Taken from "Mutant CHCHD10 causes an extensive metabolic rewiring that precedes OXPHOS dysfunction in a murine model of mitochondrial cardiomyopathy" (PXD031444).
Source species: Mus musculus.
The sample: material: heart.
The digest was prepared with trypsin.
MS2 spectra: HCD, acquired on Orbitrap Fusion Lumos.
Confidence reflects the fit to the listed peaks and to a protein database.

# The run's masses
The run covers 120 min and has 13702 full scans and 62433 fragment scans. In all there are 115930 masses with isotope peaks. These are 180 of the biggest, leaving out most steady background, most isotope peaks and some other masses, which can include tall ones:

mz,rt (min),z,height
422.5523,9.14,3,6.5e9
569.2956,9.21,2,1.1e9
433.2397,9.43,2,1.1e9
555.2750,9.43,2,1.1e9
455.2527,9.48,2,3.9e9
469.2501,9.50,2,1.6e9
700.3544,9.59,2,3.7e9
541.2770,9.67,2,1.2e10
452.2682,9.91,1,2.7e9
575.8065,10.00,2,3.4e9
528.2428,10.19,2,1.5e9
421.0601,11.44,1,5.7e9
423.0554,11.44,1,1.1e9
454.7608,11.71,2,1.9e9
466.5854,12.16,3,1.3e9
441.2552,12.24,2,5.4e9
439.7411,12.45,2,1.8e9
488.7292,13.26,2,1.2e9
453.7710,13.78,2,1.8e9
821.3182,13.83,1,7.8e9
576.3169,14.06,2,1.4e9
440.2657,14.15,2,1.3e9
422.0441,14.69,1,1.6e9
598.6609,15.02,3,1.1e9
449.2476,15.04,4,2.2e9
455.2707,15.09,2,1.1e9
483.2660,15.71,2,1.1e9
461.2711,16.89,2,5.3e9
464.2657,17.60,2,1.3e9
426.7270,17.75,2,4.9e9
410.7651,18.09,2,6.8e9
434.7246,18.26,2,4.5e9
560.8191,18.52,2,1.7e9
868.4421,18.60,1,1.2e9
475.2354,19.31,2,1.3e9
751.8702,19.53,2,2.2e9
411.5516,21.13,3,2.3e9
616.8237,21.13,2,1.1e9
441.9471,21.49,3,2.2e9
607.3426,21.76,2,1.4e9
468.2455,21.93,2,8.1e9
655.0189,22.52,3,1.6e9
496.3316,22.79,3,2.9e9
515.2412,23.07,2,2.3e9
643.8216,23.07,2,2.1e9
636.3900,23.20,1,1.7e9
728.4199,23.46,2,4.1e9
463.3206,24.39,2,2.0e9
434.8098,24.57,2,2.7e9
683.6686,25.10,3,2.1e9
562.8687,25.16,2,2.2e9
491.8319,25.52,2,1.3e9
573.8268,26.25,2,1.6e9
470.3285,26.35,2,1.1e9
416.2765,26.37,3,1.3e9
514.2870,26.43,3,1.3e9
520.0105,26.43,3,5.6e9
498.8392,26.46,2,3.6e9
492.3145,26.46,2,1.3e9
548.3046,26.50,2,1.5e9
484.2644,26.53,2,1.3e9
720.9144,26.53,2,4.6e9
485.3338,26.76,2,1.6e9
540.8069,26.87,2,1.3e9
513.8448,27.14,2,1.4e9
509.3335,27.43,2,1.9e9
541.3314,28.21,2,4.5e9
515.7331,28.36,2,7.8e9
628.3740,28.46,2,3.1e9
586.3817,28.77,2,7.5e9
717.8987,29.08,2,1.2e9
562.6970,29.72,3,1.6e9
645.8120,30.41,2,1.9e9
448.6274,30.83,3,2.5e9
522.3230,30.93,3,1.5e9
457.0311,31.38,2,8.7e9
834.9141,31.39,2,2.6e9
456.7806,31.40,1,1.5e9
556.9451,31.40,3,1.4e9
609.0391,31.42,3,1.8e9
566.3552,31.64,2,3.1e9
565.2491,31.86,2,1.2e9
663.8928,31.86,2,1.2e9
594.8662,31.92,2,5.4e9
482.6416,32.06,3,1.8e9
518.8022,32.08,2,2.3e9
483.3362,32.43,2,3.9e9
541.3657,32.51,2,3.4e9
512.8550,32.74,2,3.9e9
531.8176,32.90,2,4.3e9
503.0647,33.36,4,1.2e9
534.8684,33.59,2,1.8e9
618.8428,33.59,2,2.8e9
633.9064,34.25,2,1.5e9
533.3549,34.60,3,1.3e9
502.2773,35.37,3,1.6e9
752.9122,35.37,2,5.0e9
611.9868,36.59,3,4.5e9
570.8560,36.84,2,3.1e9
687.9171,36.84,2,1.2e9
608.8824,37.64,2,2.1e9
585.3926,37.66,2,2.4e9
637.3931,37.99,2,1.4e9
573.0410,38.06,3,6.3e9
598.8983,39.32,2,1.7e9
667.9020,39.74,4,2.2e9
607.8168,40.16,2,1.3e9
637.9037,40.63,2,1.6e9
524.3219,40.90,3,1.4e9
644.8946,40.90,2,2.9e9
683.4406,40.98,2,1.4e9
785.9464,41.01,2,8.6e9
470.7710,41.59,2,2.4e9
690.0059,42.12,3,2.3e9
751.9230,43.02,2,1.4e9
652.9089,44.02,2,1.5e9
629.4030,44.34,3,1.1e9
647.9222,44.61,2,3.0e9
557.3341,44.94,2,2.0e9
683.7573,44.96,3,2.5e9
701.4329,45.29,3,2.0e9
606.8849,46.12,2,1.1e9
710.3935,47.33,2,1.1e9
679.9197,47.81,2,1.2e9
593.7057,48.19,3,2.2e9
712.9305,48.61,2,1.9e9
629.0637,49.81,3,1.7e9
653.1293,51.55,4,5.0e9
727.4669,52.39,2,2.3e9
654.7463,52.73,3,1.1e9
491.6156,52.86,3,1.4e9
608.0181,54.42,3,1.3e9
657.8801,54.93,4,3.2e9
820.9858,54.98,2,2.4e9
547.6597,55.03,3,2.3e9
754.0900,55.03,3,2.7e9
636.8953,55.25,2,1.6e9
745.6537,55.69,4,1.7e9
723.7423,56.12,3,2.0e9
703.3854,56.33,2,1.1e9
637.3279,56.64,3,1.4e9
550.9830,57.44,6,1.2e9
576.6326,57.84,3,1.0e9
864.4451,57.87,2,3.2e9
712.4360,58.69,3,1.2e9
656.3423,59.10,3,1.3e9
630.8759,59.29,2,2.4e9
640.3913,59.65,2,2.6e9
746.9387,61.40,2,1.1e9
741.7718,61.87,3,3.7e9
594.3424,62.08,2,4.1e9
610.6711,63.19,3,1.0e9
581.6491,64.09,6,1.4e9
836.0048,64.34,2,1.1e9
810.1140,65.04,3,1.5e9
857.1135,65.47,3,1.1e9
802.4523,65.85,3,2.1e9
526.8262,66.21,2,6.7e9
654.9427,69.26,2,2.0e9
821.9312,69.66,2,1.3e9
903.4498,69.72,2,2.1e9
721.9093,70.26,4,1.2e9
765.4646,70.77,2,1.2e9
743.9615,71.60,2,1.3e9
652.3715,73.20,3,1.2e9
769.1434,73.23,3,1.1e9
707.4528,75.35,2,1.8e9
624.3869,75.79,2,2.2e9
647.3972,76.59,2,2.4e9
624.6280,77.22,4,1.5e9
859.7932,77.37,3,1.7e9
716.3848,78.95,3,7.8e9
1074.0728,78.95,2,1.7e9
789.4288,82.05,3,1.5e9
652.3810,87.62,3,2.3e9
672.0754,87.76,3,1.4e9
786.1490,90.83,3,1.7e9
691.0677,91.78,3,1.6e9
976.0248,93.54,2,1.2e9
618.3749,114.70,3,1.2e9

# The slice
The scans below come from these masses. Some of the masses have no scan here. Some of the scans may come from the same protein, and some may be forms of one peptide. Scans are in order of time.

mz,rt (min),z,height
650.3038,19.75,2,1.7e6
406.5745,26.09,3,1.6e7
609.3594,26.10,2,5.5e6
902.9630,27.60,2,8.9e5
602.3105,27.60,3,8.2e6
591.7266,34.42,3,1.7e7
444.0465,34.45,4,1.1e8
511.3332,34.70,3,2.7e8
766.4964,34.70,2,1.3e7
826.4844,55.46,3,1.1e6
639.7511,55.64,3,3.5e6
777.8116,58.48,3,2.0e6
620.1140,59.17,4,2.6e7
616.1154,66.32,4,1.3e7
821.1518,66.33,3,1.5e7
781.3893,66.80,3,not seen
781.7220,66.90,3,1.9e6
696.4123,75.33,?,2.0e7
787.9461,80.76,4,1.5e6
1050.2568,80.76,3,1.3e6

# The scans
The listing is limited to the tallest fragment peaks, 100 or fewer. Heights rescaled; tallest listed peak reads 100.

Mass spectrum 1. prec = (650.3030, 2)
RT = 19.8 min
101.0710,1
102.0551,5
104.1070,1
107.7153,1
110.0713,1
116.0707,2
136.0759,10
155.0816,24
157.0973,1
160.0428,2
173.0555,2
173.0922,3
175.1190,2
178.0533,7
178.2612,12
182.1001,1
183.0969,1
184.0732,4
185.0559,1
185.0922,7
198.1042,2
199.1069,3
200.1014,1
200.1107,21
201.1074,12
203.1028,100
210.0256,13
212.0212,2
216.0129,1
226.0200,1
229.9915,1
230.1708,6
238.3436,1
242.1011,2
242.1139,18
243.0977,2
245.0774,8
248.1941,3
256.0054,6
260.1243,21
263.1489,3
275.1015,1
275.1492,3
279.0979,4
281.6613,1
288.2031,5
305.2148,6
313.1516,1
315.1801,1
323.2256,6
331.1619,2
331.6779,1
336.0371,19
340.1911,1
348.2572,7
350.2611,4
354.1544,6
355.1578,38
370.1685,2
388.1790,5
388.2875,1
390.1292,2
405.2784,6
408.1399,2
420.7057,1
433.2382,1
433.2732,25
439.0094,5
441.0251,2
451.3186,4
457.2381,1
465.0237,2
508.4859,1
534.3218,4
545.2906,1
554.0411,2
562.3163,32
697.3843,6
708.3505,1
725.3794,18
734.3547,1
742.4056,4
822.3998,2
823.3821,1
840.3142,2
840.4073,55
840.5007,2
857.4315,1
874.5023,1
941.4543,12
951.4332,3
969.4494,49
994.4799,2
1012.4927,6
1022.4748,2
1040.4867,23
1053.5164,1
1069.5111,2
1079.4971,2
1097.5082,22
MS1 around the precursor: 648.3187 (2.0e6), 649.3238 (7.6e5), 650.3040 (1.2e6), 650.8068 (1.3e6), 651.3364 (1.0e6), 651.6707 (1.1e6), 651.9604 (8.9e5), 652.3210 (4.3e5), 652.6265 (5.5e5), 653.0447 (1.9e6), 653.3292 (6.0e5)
Peak identities: imm Q 101.07, imm E 102.06, imm Y 136.08, internal GP 155.08, y2-18 185.09, y2 203.10, y3-18 242.11, internal DE 245.08, y3 260.12, internal YD 279.10, intact tag 305.21, y4-18 313.15, y4 331.16, internal EYD-18 390.13, a1 405.28, internal EYD 408.14, b1 433.27, a2 534.32, b2-17 545.29, b2 562.32, a3 697.38, b3-17 708.35, b3 725.38, b4-18 822.40, b4-17 823.38, b4 840.41, a5 941.45, b5-18 951.43, b5 969.45, a6 1012.49, b6-18 1022.47, b6 1040.49, a7 1069.51, b7-18 1079.50, b7 1097.51
Match: (tmtpro)-QEYDEAGPS
Chance of being right: 99%
Protein: Actin, aortic smooth muscle (Acta2, P62737) (or a close relative)

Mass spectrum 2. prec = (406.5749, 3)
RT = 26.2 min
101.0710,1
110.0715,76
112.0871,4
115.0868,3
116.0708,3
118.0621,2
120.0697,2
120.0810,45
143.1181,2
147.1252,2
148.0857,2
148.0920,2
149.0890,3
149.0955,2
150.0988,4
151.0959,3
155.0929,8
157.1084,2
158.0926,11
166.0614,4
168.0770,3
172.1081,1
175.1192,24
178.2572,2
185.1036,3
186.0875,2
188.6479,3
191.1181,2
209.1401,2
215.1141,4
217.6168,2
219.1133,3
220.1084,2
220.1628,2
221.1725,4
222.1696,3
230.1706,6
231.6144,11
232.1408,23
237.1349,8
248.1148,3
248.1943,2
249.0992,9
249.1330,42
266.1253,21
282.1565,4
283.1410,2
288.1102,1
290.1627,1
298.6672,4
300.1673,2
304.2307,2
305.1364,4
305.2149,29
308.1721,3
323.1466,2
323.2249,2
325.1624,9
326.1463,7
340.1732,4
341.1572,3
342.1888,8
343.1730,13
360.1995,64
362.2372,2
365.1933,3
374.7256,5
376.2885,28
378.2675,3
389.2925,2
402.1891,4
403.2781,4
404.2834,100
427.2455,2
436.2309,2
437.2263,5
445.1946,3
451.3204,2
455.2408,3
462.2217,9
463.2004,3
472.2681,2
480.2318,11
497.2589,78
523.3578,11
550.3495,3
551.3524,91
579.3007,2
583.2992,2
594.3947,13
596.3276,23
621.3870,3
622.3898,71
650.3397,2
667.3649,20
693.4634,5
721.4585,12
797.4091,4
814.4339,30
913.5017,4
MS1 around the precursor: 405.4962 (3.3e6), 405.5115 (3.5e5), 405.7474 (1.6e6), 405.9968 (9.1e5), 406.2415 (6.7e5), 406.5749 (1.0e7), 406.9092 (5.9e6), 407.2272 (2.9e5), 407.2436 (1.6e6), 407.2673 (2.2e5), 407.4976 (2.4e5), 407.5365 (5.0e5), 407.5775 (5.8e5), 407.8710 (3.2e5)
Peak identities: imm Q 101.07, imm H 110.07, imm R-17 112.09, imm F 120.08, y1-18 157.11, y1-17 158.09, y1 175.12, internal QG 186.09, internal FA-28 191.12, internal VH-28 209.14, y2-17 215.11, internal FA 219.11, y2 232.14, internal VH 237.13, y4(2+) 249.13, internal HQ 266.13, y5(2+) 298.67, intact tag 305.21, internal AVH 308.17, internal HQG 323.15, y3-18 342.19, y3-17 343.17, y3 360.20, internal VHQ 365.19, a1 376.29, b1 404.28, internal AVHQ 436.23, internal FAVH 455.24, y4-17 480.23, y4 497.26, a2 523.36, b2 551.35, y5-17 579.30, a3 594.39, y5 596.33, b3 622.39, y6-17 650.34, y6 667.36, a4 693.46, b4 721.46, y7-17 797.41, y7 814.43
Match: (tmtpro)-VFAVHQGR
Chance of being right: 99%
Protein: Fibronectin (Fn1, P11276)

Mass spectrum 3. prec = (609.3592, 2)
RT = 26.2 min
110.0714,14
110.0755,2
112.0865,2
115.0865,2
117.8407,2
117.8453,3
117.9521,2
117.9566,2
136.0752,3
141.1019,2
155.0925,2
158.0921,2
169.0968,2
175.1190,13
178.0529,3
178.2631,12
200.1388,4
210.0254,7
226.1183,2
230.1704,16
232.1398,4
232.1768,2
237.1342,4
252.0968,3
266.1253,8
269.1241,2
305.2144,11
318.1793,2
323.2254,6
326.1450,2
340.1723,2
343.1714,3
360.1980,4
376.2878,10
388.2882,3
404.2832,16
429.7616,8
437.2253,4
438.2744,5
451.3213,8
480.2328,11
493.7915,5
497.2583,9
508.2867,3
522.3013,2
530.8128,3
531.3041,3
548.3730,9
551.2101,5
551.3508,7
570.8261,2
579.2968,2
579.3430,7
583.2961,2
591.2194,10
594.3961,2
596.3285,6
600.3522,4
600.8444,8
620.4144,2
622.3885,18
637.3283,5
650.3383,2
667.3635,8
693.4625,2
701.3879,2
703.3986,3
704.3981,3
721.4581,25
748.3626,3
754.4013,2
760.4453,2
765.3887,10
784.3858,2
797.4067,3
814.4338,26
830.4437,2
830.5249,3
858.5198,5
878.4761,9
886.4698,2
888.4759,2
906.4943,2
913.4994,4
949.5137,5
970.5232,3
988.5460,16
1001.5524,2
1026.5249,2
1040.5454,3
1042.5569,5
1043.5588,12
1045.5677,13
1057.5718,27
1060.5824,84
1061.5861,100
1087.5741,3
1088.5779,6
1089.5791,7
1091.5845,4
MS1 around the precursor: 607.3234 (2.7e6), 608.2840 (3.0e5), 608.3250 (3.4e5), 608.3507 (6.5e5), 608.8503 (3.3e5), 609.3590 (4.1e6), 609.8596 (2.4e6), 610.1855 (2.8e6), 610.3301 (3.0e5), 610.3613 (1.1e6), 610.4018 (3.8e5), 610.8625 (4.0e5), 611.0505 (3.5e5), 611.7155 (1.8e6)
The same neutral mass as scan 2, at another charge and at about the same time. Recurring here: that scan's b4, y1, y2, y3, y4, y5, y6 and y7.
Peak identities: imm H 110.07, imm R-17 112.09, y1-17 158.09, y1 175.12, y2 232.14, intact tag 305.21, internal FAV 318.18, y3-17 343.17, y3 360.20, a1 376.29, b1 404.28, b5(2+) 429.76, y4-17 480.23, b6(2+) 493.79, y4 497.26, b7(2+) 522.30, b2 551.35, y5-17 579.30, a3 594.40, y5 596.33, precursor-18(2+) 600.35, precursor-17(2+) 600.84, b3 622.39, y6-17 650.34, y6 667.36, a4 693.46, b4 721.46, y7-17 797.41, y7 814.43, a5 830.52, b5 858.52
Match: (tmtpro)-VFAVHQGR
Chance of being right: 99%
Protein: Fibronectin (Fn1, P11276)

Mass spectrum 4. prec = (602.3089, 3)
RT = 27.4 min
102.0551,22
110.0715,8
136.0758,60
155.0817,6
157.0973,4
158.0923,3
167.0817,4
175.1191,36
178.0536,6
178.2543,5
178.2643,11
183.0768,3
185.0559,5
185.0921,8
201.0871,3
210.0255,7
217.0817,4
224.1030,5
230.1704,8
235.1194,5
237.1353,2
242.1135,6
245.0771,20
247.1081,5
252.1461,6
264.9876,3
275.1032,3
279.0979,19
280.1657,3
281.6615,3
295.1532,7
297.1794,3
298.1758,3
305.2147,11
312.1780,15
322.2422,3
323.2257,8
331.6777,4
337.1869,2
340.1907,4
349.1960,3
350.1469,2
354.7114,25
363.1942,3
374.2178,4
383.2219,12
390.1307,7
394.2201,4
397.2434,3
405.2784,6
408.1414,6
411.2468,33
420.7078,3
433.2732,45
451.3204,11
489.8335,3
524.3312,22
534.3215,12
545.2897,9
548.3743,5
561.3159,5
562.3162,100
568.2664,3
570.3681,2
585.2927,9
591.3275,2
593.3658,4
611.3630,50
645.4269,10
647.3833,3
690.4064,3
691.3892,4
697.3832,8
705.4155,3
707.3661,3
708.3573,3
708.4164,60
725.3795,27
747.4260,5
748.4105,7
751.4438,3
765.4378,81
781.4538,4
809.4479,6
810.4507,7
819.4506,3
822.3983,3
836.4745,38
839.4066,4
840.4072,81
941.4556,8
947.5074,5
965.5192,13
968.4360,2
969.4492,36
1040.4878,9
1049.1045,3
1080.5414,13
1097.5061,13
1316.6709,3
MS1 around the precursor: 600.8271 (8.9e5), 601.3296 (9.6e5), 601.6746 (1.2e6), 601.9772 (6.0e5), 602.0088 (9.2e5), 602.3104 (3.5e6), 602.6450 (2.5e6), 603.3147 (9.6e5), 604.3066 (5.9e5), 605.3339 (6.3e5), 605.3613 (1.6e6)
Relative to scan 1, the neutral mass is about 505.31 Da heavier. Recurring here: scan 1's b1, b2, b3, b4, b5, b6 and b7. Moved by the same mass: that scan's y2 to 708.42 (y6 here), y3 to 765.44 (y7 here), y4 to 836.47 (y8 here).
Peak identities: imm E 102.06, imm H 110.07, imm Y 136.08, internal GP 155.08, internal PS-28 157.10, y1-17 158.09, internal PS-18 167.08, y1 175.12, internal EA-18 183.08, internal PS 185.09, internal EA 201.09, internal DE-28 217.08, internal GPS-18 224.10, internal VH 237.14, internal GPS 242.11, internal DE 245.08, internal YD 279.10, internal PSI-18 280.17, y2-17 295.15, y5-18(2+) 297.18, internal PSI 298.18, intact tag 305.21, y2 312.18, y6(2+) 354.71, y7-18(2+) 374.22, y7(2+) 383.22, internal EYD-18 390.13, y3-17 394.22, internal PSIV 397.24, a1 405.28, internal EYD 408.14, y3 411.25, b1 433.27, y4 524.33, a2 534.32, b2-17 545.29, b2 562.32, y5 611.36, y6-18 690.41, y6-17 691.39, a3 697.38, b3-18 707.37, b3-17 708.36, y6 708.42, b3 725.38, y7-18 747.43, y7-17 748.41, y7 765.44, y8-17 819.45, b4-18 822.40, y8 836.47, b4 840.41, a5 941.46, y9-18 947.51, y9 965.52, b5 969.45, b6 1040.49, y10 1080.54, b7 1097.51
Match: (tmtpro)-QEYDEAGPSIVHR
Chance of being right: 99%
Protein: Actin, aortic smooth muscle (Acta2, P62737) (or a close relative)

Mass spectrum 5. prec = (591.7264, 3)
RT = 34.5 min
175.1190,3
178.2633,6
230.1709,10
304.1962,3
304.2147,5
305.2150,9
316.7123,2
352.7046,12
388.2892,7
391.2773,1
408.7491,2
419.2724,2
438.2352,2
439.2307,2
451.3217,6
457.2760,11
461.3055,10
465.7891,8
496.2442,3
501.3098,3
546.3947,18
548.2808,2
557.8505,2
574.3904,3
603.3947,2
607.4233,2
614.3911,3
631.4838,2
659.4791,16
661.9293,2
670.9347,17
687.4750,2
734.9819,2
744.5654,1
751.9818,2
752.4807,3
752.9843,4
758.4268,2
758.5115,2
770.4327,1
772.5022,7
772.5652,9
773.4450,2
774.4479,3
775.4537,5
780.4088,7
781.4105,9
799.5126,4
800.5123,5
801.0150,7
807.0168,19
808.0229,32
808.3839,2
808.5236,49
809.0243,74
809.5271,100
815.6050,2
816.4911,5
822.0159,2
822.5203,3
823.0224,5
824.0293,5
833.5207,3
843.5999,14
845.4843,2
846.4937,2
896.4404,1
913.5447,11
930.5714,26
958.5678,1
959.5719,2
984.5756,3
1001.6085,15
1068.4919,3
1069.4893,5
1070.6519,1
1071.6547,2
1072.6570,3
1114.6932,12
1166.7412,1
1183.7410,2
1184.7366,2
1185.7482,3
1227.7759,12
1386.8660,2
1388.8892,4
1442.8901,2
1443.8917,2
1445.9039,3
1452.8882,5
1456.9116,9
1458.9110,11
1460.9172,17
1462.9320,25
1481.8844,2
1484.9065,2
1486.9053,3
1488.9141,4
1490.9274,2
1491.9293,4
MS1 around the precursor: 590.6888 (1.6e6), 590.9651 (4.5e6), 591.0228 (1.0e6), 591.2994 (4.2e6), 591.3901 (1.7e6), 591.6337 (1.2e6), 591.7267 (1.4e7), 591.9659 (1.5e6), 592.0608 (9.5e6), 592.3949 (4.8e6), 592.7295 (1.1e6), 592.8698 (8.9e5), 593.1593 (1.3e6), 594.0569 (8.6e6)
Peak identities: y2(2+) 304.21, intact tag 305.22, y4-17(2+) 408.75, y1 451.32, y5-17(2+) 457.28, y5(2+) 465.79, y6(2+) 501.31, b2 546.39, y7(2+) 557.85, y2 607.42, y8(2+) 614.39, a3 631.48, b3 659.48, b9(2+) 661.93, a4 744.57, b4 772.57, a5 815.61, y4-17 816.49, y4 833.52, b5 843.60, y5-17 913.54, y5 930.57, y6-17 984.58, y6 1001.61, y7 1114.69, b8 1166.74, y8 1227.78
Match: IK(tmtpro)IIAPPERK(tmtpro)
Chance of being right: 99%
Protein: Actin, aortic smooth muscle (Acta2, P62737) (or a close relative)

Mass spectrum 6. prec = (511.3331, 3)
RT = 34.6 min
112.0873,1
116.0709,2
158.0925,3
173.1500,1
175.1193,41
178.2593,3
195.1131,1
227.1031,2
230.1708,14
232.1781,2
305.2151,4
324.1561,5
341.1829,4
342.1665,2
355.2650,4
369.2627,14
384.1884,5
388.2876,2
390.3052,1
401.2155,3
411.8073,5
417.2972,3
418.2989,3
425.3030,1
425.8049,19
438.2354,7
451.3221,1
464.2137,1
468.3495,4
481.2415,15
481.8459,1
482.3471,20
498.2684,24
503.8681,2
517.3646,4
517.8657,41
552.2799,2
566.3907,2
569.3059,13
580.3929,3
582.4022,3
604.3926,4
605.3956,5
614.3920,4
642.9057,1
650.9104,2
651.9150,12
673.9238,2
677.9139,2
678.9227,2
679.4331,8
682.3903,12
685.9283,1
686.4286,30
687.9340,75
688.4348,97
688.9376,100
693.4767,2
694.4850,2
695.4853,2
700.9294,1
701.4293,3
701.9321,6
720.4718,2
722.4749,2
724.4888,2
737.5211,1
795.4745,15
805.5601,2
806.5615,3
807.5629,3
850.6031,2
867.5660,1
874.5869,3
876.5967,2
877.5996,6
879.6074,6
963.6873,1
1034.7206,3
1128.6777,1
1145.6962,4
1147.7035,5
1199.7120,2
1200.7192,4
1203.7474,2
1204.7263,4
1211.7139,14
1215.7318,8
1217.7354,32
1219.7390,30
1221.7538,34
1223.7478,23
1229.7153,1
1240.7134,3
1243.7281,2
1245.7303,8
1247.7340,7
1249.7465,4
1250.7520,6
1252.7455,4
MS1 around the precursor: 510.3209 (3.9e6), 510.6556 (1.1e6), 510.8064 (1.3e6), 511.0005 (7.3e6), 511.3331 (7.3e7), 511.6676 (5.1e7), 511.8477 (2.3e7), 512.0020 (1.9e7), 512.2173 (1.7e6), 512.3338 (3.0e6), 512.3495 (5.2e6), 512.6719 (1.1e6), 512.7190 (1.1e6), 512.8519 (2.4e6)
Peak identities: imm R-17 112.09, y1-17 158.09, y1 175.12, intact tag 305.22, internal PPE 324.16, b1(2+) 369.26, y3-17 384.19, y3 401.22, b2(2+) 425.80, y4-17 481.24, b3(2+) 482.35, y4 498.27, b4(2+) 517.87, y5-17 552.28, b5(2+) 566.39, y5 569.31, y6 682.39, b1 737.52, y7 795.47, b2 850.60, b3 963.69, b4 1034.72
Match: (tmtpro)-K(tmtpro)IIAPPER
Chance of being right: 99%
Protein: Actin, aortic smooth muscle (Acta2, P62737) (or a close relative)

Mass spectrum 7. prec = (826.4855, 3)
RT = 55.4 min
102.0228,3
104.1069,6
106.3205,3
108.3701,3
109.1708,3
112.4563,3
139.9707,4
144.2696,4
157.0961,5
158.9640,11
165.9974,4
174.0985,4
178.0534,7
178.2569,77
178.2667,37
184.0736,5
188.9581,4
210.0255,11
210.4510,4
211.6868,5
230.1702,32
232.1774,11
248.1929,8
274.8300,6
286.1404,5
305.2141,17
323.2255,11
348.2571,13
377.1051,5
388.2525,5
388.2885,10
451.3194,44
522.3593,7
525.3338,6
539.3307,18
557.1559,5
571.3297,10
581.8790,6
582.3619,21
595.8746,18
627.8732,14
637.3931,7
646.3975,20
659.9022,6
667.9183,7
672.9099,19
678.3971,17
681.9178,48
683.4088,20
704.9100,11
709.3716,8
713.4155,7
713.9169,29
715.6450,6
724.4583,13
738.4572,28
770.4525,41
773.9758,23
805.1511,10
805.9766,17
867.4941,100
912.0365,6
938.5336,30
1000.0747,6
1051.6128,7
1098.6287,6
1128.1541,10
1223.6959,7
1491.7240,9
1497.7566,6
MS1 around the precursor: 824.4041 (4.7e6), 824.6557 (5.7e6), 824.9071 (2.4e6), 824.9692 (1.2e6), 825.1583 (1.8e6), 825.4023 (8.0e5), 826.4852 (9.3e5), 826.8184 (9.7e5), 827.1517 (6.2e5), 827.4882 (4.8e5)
Peak identities: internal PST 286.14, intact tag 305.21, y1 451.32, b4(2+) 571.33, y2 582.36, b5(2+) 627.87, b6(2+) 678.40, y3 683.41, b7-18(2+) 704.91, b7(2+) 713.92, precursor-64(3+) 805.15, b9(2+) 805.98, y5 867.49, y6 938.53, y7 1051.61, y9 1223.70
Match: (tmtpro)-M(ox)QK(tmtpro)EITALAPSTMK(tmtpro)
Chance of being right: 99%
Protein: Actin, aortic smooth muscle (Acta2, P62737) (or a close relative)

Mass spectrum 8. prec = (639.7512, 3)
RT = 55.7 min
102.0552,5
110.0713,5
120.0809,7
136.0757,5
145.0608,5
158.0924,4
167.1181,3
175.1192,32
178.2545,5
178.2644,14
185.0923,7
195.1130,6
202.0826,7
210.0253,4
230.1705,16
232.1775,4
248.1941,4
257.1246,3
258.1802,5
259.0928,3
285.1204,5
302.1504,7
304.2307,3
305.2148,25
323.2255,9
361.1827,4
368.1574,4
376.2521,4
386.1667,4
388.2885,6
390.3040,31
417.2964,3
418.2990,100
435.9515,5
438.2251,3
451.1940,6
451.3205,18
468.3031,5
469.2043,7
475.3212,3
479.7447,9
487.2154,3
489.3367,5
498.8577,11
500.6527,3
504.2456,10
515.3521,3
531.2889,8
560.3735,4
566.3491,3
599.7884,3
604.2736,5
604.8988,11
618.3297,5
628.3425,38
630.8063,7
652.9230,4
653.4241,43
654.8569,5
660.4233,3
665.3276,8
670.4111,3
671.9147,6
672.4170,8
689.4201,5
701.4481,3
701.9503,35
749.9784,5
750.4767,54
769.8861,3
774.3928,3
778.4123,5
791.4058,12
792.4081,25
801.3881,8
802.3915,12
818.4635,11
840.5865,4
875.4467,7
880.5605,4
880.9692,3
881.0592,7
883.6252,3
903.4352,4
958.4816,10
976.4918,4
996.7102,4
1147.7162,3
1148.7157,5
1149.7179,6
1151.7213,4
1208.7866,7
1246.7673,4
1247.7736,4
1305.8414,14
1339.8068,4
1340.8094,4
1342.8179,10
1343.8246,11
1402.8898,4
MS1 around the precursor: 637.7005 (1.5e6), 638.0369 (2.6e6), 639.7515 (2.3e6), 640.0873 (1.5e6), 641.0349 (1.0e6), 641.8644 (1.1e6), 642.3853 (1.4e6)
Peak identities: intact tag 305.21, a1 390.30, b1 418.30, y6(3+) 435.95, y1 451.32, y7(3+) 468.30, y3(2+) 498.86, y8(3+) 500.65, internal PPPPD 504.25, b2 515.35, y5(2+) 604.90, y6(2+) 653.42, y7(2+) 701.95, y8(2+) 750.48, y2 883.63, y3 996.71, y5 1208.79, y6 1305.84, y7 1402.89
Match: (tmtpro)-LPPPPDIK(tmtpro)K(tmtpro)
Chance of being right: 99%
Protein: RNA-binding protein FXR1 (Fxr1, Q61584)

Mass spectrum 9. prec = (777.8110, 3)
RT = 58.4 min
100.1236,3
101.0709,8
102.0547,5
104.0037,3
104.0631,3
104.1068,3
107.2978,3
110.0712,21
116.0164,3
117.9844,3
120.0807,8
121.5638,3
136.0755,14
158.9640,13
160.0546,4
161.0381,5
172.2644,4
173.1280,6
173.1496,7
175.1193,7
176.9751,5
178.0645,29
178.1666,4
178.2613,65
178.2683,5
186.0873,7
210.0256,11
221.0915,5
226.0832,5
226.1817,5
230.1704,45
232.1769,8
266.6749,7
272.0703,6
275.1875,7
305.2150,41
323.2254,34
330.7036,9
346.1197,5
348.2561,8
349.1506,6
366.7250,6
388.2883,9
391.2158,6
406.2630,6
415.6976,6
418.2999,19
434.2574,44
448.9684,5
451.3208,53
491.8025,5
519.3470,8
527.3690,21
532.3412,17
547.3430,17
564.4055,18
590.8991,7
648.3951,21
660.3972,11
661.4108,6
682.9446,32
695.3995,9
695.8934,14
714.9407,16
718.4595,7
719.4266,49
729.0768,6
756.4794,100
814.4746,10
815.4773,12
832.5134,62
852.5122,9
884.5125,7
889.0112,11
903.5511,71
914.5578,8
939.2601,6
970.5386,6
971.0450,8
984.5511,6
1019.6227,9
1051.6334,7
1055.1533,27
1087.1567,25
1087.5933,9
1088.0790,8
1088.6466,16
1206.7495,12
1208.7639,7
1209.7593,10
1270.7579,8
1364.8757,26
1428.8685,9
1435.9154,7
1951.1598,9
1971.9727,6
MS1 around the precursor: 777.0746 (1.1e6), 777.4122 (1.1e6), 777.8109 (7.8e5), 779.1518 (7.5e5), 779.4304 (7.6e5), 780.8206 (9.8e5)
Peak identities: imm E 102.05, intact tag 305.22, a1 406.26, b1 434.26, y1 451.32, a2 519.35, b2 547.34, y2 564.41, b3 648.40, y7-64(2+) 682.94, y7(2+) 714.94, b4 719.43, precursor-64(3+) 756.48, b5 832.51, b11(2+) 884.51, b6 903.55, y7-64 1364.88, y7 1428.87, y8-64 1435.92
Match: (tmtpro)-EITALAPSTM(ox)K(tmtpro)IK(tmtpro)
Chance of being right: 99%
Protein: Actin, aortic smooth muscle (Acta2, P62737) (or a close relative)

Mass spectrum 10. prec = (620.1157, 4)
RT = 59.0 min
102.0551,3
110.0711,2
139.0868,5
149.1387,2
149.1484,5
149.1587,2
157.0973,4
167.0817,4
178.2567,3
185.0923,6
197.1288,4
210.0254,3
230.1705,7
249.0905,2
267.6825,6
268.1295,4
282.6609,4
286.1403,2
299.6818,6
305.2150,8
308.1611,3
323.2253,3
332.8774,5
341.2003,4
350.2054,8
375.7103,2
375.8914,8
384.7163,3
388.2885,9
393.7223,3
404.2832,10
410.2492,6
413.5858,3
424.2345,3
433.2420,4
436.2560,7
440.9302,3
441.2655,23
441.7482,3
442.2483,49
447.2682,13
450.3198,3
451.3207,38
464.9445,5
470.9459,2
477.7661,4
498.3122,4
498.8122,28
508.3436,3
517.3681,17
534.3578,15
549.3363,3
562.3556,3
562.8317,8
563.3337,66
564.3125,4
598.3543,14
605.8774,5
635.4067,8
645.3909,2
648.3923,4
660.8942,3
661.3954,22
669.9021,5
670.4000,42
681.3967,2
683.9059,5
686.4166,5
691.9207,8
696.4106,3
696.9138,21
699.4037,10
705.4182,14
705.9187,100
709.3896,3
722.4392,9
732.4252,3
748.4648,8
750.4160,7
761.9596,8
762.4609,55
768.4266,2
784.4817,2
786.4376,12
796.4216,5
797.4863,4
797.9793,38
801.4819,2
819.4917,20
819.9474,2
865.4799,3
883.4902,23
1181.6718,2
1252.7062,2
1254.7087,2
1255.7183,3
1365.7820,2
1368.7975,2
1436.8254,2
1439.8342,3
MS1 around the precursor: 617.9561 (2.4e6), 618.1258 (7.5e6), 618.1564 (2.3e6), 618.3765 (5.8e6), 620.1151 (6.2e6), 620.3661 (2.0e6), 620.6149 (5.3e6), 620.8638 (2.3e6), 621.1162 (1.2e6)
Peak identities: imm E 102.06, internal PS-28 157.10, internal PS-18 167.08, internal PS 185.09, internal TM(ox) 249.09, y2-64(2+) 267.68, internal PST-18 268.13, internal PST 286.14, y2(2+) 299.68, intact tag 305.22, y3-18(2+) 341.20, y3(2+) 350.21, y4-18(2+) 384.72, y4(2+) 393.72, y5-64(2+) 410.25, y5-18(2+) 433.24, b1 436.26, y5(2+) 442.25, y1 451.32, y6(2+) 477.77, b3(2+) 498.81, y2-64 534.36, internal K(tmtpro)E 562.36, b4(2+) 563.33, b2 564.31, y2 598.35, y3-64 635.41, b6-18(2+) 661.40, b6(2+) 670.40, y13(3+) 681.40, b7-18(2+) 696.91, y3 699.40, b7(2+) 705.92, y4-64 722.44, b8(2+) 762.46, y4-18 768.43, y4 786.44, b9(2+) 797.98, y5-64 819.49, y5-18 865.48, y5 883.49
Match: (tmtpro)-MQK(tmtpro)EITALAPSTM(ox)K(tmtpro)
Chance of being right: 99%
Protein: Actin, aortic smooth muscle (Acta2, P62737) (or a close relative)

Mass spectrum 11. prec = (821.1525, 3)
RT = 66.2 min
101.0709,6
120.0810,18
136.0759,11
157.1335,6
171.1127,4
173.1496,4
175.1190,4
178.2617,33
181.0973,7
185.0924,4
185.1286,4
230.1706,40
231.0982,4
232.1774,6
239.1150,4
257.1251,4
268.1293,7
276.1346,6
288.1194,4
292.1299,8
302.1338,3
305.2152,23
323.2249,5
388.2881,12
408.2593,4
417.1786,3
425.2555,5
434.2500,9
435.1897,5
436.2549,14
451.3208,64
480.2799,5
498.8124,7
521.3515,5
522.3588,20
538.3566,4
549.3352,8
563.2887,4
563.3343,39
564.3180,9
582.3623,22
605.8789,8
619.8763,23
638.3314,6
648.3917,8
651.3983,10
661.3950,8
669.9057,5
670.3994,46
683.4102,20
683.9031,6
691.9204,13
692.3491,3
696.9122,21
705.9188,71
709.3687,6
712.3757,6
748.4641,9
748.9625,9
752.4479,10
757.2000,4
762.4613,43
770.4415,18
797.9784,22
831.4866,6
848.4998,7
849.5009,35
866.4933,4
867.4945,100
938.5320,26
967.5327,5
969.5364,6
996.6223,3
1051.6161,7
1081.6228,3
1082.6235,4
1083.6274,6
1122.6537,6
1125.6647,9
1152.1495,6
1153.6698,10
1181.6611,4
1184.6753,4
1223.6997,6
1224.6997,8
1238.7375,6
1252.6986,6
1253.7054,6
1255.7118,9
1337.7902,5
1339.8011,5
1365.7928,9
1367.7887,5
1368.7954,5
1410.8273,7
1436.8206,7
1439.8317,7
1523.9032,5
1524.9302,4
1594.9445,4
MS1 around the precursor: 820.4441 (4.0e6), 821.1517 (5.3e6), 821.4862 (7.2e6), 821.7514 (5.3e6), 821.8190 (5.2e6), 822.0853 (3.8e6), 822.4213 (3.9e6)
Relative to scan 10, the neutral mass is about 16.00 Da lighter. Shared peaks include scan 10's b2, b3(2+), b4(2+), b6(2+), b7(2+), b8(2+), b9(2+) and y1. Moved by the same mass, divided by the ion's charge: scan 10's y2 to 582.36, y3 to 683.41, y4 to 770.44, y5 to 867.49, y5(2+) to 434.25.
Peak identities: imm Q 101.07, internal AL-28 157.13, internal PS 185.09, internal AL 185.13, intact tag 305.22, a1 408.26, internal PSTM 417.18, y5(2+) 434.25, b1 436.25, y1 451.32, b3(2+) 498.81, b4(2+) 563.33, b2 564.32, y2 582.36, b5(2+) 619.88, b6-18(2+) 661.40, b6(2+) 670.40, y3 683.41, b7-18(2+) 696.91, b7(2+) 705.92, b8(2+) 762.46, y4 770.44, b9(2+) 797.98, y5 867.49, y6 938.53, b3 996.62, y7 1051.62, y8 1122.65, b4 1125.66, y9 1223.70, y9 13C 1224.70, b5 1238.74, b6 1339.80, b7 1410.83, b8 1523.90, b9 1594.94
Match: (tmtpro)-MQK(tmtpro)EITALAPSTMK(tmtpro)
Chance of being right: 99%
Protein: Actin, aortic smooth muscle (Acta2, P62737) (or a close relative)

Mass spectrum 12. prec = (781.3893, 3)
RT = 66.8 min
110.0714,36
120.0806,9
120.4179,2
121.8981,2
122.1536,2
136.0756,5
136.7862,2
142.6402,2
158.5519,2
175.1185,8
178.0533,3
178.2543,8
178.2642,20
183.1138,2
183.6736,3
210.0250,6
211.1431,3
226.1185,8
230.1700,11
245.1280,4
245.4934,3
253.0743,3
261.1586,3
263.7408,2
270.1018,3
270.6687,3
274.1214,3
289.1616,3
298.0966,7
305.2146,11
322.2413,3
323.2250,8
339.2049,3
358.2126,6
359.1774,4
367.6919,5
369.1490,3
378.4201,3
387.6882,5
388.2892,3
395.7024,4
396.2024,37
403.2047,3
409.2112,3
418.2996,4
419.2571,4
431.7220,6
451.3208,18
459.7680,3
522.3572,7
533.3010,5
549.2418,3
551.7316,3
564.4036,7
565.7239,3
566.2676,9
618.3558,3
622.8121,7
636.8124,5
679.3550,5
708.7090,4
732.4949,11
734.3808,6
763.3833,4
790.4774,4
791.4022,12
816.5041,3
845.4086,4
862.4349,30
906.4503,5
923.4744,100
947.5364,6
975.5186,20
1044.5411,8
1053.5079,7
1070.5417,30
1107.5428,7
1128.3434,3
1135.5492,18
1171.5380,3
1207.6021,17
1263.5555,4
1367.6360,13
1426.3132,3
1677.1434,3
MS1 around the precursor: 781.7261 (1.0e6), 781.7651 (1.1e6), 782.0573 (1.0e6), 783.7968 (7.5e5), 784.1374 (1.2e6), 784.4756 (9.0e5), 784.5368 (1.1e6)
Peak identities: imm H 110.07, imm F 120.08, imm Y 136.08, y1 175.12, internal FP 245.13, internal FL 261.16, internal C(cam)H-28 270.10, internal LC(cam) 274.12, y2 289.16, internal C(cam)H 298.10, intact tag 305.21, internal PFL 358.21, y3 403.20, b2 419.26, b3 533.30, y4-17 549.24, y4 566.27, b10(2+) 636.81, y5 679.36, b5 734.38, b6 791.40, b7-17 845.41, b7 862.43, y7-17 906.45, y7 923.47, b8 975.52, y8-17 1053.51, y8 1070.54, b9 1135.55, y9 1207.60, y10 1367.64
Match: (tmtpro)-GGNSNGALC(cam)HFPFLYNNR
Chance of being right: 99%
Protein: Fibronectin (Fn1, P11276)

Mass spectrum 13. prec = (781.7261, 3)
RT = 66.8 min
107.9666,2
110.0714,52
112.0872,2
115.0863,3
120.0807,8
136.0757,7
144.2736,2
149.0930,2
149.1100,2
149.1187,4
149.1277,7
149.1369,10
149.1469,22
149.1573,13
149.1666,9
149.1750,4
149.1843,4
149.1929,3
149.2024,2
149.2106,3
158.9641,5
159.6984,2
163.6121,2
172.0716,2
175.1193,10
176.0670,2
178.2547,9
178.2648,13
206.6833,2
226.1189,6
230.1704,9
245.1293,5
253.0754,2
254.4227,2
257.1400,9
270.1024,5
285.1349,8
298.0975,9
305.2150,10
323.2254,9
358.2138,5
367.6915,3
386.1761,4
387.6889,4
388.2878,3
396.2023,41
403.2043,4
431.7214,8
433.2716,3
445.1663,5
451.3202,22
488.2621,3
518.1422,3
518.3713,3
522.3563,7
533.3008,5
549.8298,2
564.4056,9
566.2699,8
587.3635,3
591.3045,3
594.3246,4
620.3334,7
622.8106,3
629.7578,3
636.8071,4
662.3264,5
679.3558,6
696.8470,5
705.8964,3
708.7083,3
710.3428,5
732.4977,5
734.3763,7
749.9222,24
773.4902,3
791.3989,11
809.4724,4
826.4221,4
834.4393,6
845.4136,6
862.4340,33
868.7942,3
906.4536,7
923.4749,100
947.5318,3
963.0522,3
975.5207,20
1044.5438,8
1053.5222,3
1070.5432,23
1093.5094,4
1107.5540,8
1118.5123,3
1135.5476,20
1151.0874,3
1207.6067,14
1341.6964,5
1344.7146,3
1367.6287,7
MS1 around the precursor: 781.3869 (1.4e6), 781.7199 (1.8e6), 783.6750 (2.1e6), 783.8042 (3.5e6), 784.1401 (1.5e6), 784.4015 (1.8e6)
Peak identities: imm H 110.07, imm R-17 112.09, imm F 120.08, imm Y 136.08, internal GN 172.07, y1 175.12, internal FP 245.13, internal HF-28 257.14, internal C(cam)H-28 270.10, internal HF 285.13, internal C(cam)H 298.10, intact tag 305.22, internal PFL 358.21, y3-17 386.18, y3 403.20, internal C(cam)HF 445.17, b3 533.30, y4 566.27, b4 620.33, b10(2+) 636.81, y5-17 662.33, y5 679.36, b11(2+) 710.34, b5 734.38, b6 791.40, y6 826.42, a7 834.44, b7-17 845.41, b7 862.43, y7-17 906.45, y7 923.47, b8 975.52, y8-17 1053.52, y8 1070.54, a9 1107.55, b9 1135.55, y9 1207.61, y10 1367.63
Match: (tmtpro)-GGNSNGALC(cam)HFPFLYNNR at M+1
Chance of being right: 90%
Protein: Fibronectin (Fn1, P11276)

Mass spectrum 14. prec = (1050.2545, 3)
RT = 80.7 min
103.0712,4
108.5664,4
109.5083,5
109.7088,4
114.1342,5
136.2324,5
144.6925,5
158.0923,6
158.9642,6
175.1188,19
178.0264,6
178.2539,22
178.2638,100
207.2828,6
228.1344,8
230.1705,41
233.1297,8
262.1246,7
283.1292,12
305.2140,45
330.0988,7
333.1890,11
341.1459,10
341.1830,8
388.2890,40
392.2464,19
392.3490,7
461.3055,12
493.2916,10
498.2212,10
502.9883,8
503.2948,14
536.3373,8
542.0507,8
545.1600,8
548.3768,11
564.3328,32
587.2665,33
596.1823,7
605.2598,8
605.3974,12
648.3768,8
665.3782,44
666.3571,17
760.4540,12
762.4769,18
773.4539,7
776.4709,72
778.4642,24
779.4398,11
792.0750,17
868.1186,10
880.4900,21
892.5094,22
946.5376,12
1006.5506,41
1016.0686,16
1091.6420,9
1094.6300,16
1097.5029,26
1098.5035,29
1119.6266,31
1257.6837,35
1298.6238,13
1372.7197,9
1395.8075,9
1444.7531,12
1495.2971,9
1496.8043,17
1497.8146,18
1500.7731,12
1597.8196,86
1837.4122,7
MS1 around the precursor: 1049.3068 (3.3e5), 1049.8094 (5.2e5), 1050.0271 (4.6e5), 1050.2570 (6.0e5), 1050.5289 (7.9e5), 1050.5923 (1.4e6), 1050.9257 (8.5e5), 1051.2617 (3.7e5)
Peak identities: y1-17 158.09, y1 175.12, internal IN 228.13, intact tag 305.21, y3 333.19, internal PGAD 341.15, b1 392.25, b2 493.29, y5 503.29, a3 536.34, b3 564.33, internal PGADYT 605.26, b4 665.38, y6 666.36, b5-18 760.45, b9(2+) 776.47, b5 778.46, y7 779.44, y8 880.49, b6 892.51, b13(2+) 946.54, b7 1006.55, a8 1091.64, y10 1094.63, b8 1119.63, y11 1257.68, y12 1372.72, y14 1500.77, y15 1597.82
Match: (tmtpro)-STATINNIK(tmtpro)PGADYTITLYAVTGR
Chance of being right: 99%
Protein: Fibronectin (Fn1, P11276)

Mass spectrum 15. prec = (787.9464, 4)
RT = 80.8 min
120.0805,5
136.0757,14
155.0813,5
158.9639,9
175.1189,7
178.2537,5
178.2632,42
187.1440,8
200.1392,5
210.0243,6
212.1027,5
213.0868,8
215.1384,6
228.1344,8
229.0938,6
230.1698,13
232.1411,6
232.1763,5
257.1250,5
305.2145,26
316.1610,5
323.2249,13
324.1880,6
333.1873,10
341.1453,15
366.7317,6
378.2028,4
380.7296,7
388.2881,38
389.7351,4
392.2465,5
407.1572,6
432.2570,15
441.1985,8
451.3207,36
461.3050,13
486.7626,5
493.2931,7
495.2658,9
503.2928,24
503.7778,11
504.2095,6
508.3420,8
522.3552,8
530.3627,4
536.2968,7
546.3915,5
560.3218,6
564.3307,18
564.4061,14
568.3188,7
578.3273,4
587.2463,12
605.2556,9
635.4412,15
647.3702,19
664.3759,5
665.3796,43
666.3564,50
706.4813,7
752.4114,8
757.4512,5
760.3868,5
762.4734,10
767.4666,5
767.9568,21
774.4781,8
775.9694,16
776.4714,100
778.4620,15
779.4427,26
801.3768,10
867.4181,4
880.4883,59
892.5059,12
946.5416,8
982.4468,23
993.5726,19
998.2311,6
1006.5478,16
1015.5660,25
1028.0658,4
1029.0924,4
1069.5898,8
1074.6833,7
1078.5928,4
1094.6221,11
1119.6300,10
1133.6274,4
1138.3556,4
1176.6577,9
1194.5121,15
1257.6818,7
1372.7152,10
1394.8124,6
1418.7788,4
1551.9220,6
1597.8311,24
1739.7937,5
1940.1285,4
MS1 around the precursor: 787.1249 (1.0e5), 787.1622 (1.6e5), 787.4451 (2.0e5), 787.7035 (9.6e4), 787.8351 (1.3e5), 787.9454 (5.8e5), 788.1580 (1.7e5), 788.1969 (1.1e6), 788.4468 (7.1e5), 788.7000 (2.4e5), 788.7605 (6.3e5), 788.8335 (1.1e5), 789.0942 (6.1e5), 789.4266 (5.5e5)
Same neutral mass as scan 14, at another charge and at about the same time. The peaks in common include that scan's y5, y6, y7, y8, y10, y11, y12 and y15.
Peak identities: imm Y 136.08, internal PG 155.08, y1 175.12, internal TI-28 187.14, internal IN-28 200.14, internal TI 215.14, internal IN 228.13, internal NN 229.09, y2 232.14, intact tag 305.21, y3-17 316.16, y3 333.19, internal PGAD 341.15, internal YTI 378.20, b1 392.25, internal GADY 407.16, y4 432.26, b2 493.29, y5 503.29, internal PGADY 504.21, internal K(tmtpro)P 530.36, internal IK(tmtpro) 546.39, b3 564.33, internal PGADYT 605.26, b4-18 647.37, b4 665.38, y6 666.36, b9-18(2+) 767.47, b9-17(2+) 767.96, internal NNIK(tmtpro) 774.48, b9(2+) 776.47, b5 778.46, y7 779.44, y8 880.49, b6 892.51, b13(2+) 946.54, y9 993.57, b7 1006.55, y16(2+) 1015.57, b14(2+) 1028.07, b15-18(2+) 1069.59, b15(2+) 1078.59, y10 1094.62, b8 1119.63, b17-18(2+) 1176.66, y11 1257.68, y12 1372.72, b9 1551.92, y15 1597.83
Match: (tmtpro)-STATINNIK(tmtpro)PGADYTITLYAVTGR
Chance of being right: 99%
Protein: Fibronectin (Fn1, P11276)

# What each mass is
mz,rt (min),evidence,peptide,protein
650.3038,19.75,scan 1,(tmtpro)-QEYDEAGPS,Acta2 (or a close relative)
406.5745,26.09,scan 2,(tmtpro)-VFAVHQGR,Fn1
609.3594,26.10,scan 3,(tmtpro)-VFAVHQGR,Fn1
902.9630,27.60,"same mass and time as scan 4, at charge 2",(tmtpro)-QEYDEAGPSIVHR,Acta2 (or a close relative)
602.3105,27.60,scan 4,(tmtpro)-QEYDEAGPSIVHR,Acta2 (or a close relative)
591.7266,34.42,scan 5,IK(tmtpro)IIAPPERK(tmtpro),Acta2 (or a close relative)
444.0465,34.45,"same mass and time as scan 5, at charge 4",IK(tmtpro)IIAPPERK(tmtpro),Acta2 (or a close relative)
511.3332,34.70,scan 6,(tmtpro)-K(tmtpro)IIAPPER,Acta2 (or a close relative)
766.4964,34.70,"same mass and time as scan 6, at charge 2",(tmtpro)-K(tmtpro)IIAPPER,Acta2 (or a close relative)
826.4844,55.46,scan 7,(tmtpro)-M(ox)QK(tmtpro)EITALAPSTMK(tmtpro),Acta2 (or a close relative)
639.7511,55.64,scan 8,(tmtpro)-LPPPPDIK(tmtpro)K(tmtpro),Fxr1
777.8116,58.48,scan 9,(tmtpro)-EITALAPSTM(ox)K(tmtpro)IK(tmtpro),Acta2 (or a close relative)
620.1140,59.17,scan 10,(tmtpro)-MQK(tmtpro)EITALAPSTM(ox)K(tmtpro),Acta2 (or a close relative)
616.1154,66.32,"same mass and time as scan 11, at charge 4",(tmtpro)-MQK(tmtpro)EITALAPSTMK(tmtpro),Acta2 (or a close relative)
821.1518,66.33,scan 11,(tmtpro)-MQK(tmtpro)EITALAPSTMK(tmtpro),Acta2 (or a close relative)
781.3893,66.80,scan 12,(tmtpro)-GGNSNGALC(cam)HFPFLYNNR,Fn1
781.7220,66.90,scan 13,(tmtpro)-GGNSNGALC(cam)HFPFLYNNR at M+1,Fn1
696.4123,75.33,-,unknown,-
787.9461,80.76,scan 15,(tmtpro)-STATINNIK(tmtpro)PGADYTITLYAVTGR,Fn1
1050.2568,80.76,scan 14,(tmtpro)-STATINNIK(tmtpro)PGADYTITLYAVTGR,Fn1

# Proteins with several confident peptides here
- Scans 1, 4, 5, 6, 7, 9, 10 and 11: 6 peptides of Actin, aortic smooth muscle (Acta2, P62737). These scans cover residues 315-338 and 362-374 of its 377 residues. Each could also come from a close relative.
- Scans 2, 3, 12, 13, 14 and 15: 3 peptides of Fibronectin (Fn1, P11276). These scans cover residues 412-429, 976-983 and 1591-1614 of its 2477 residues.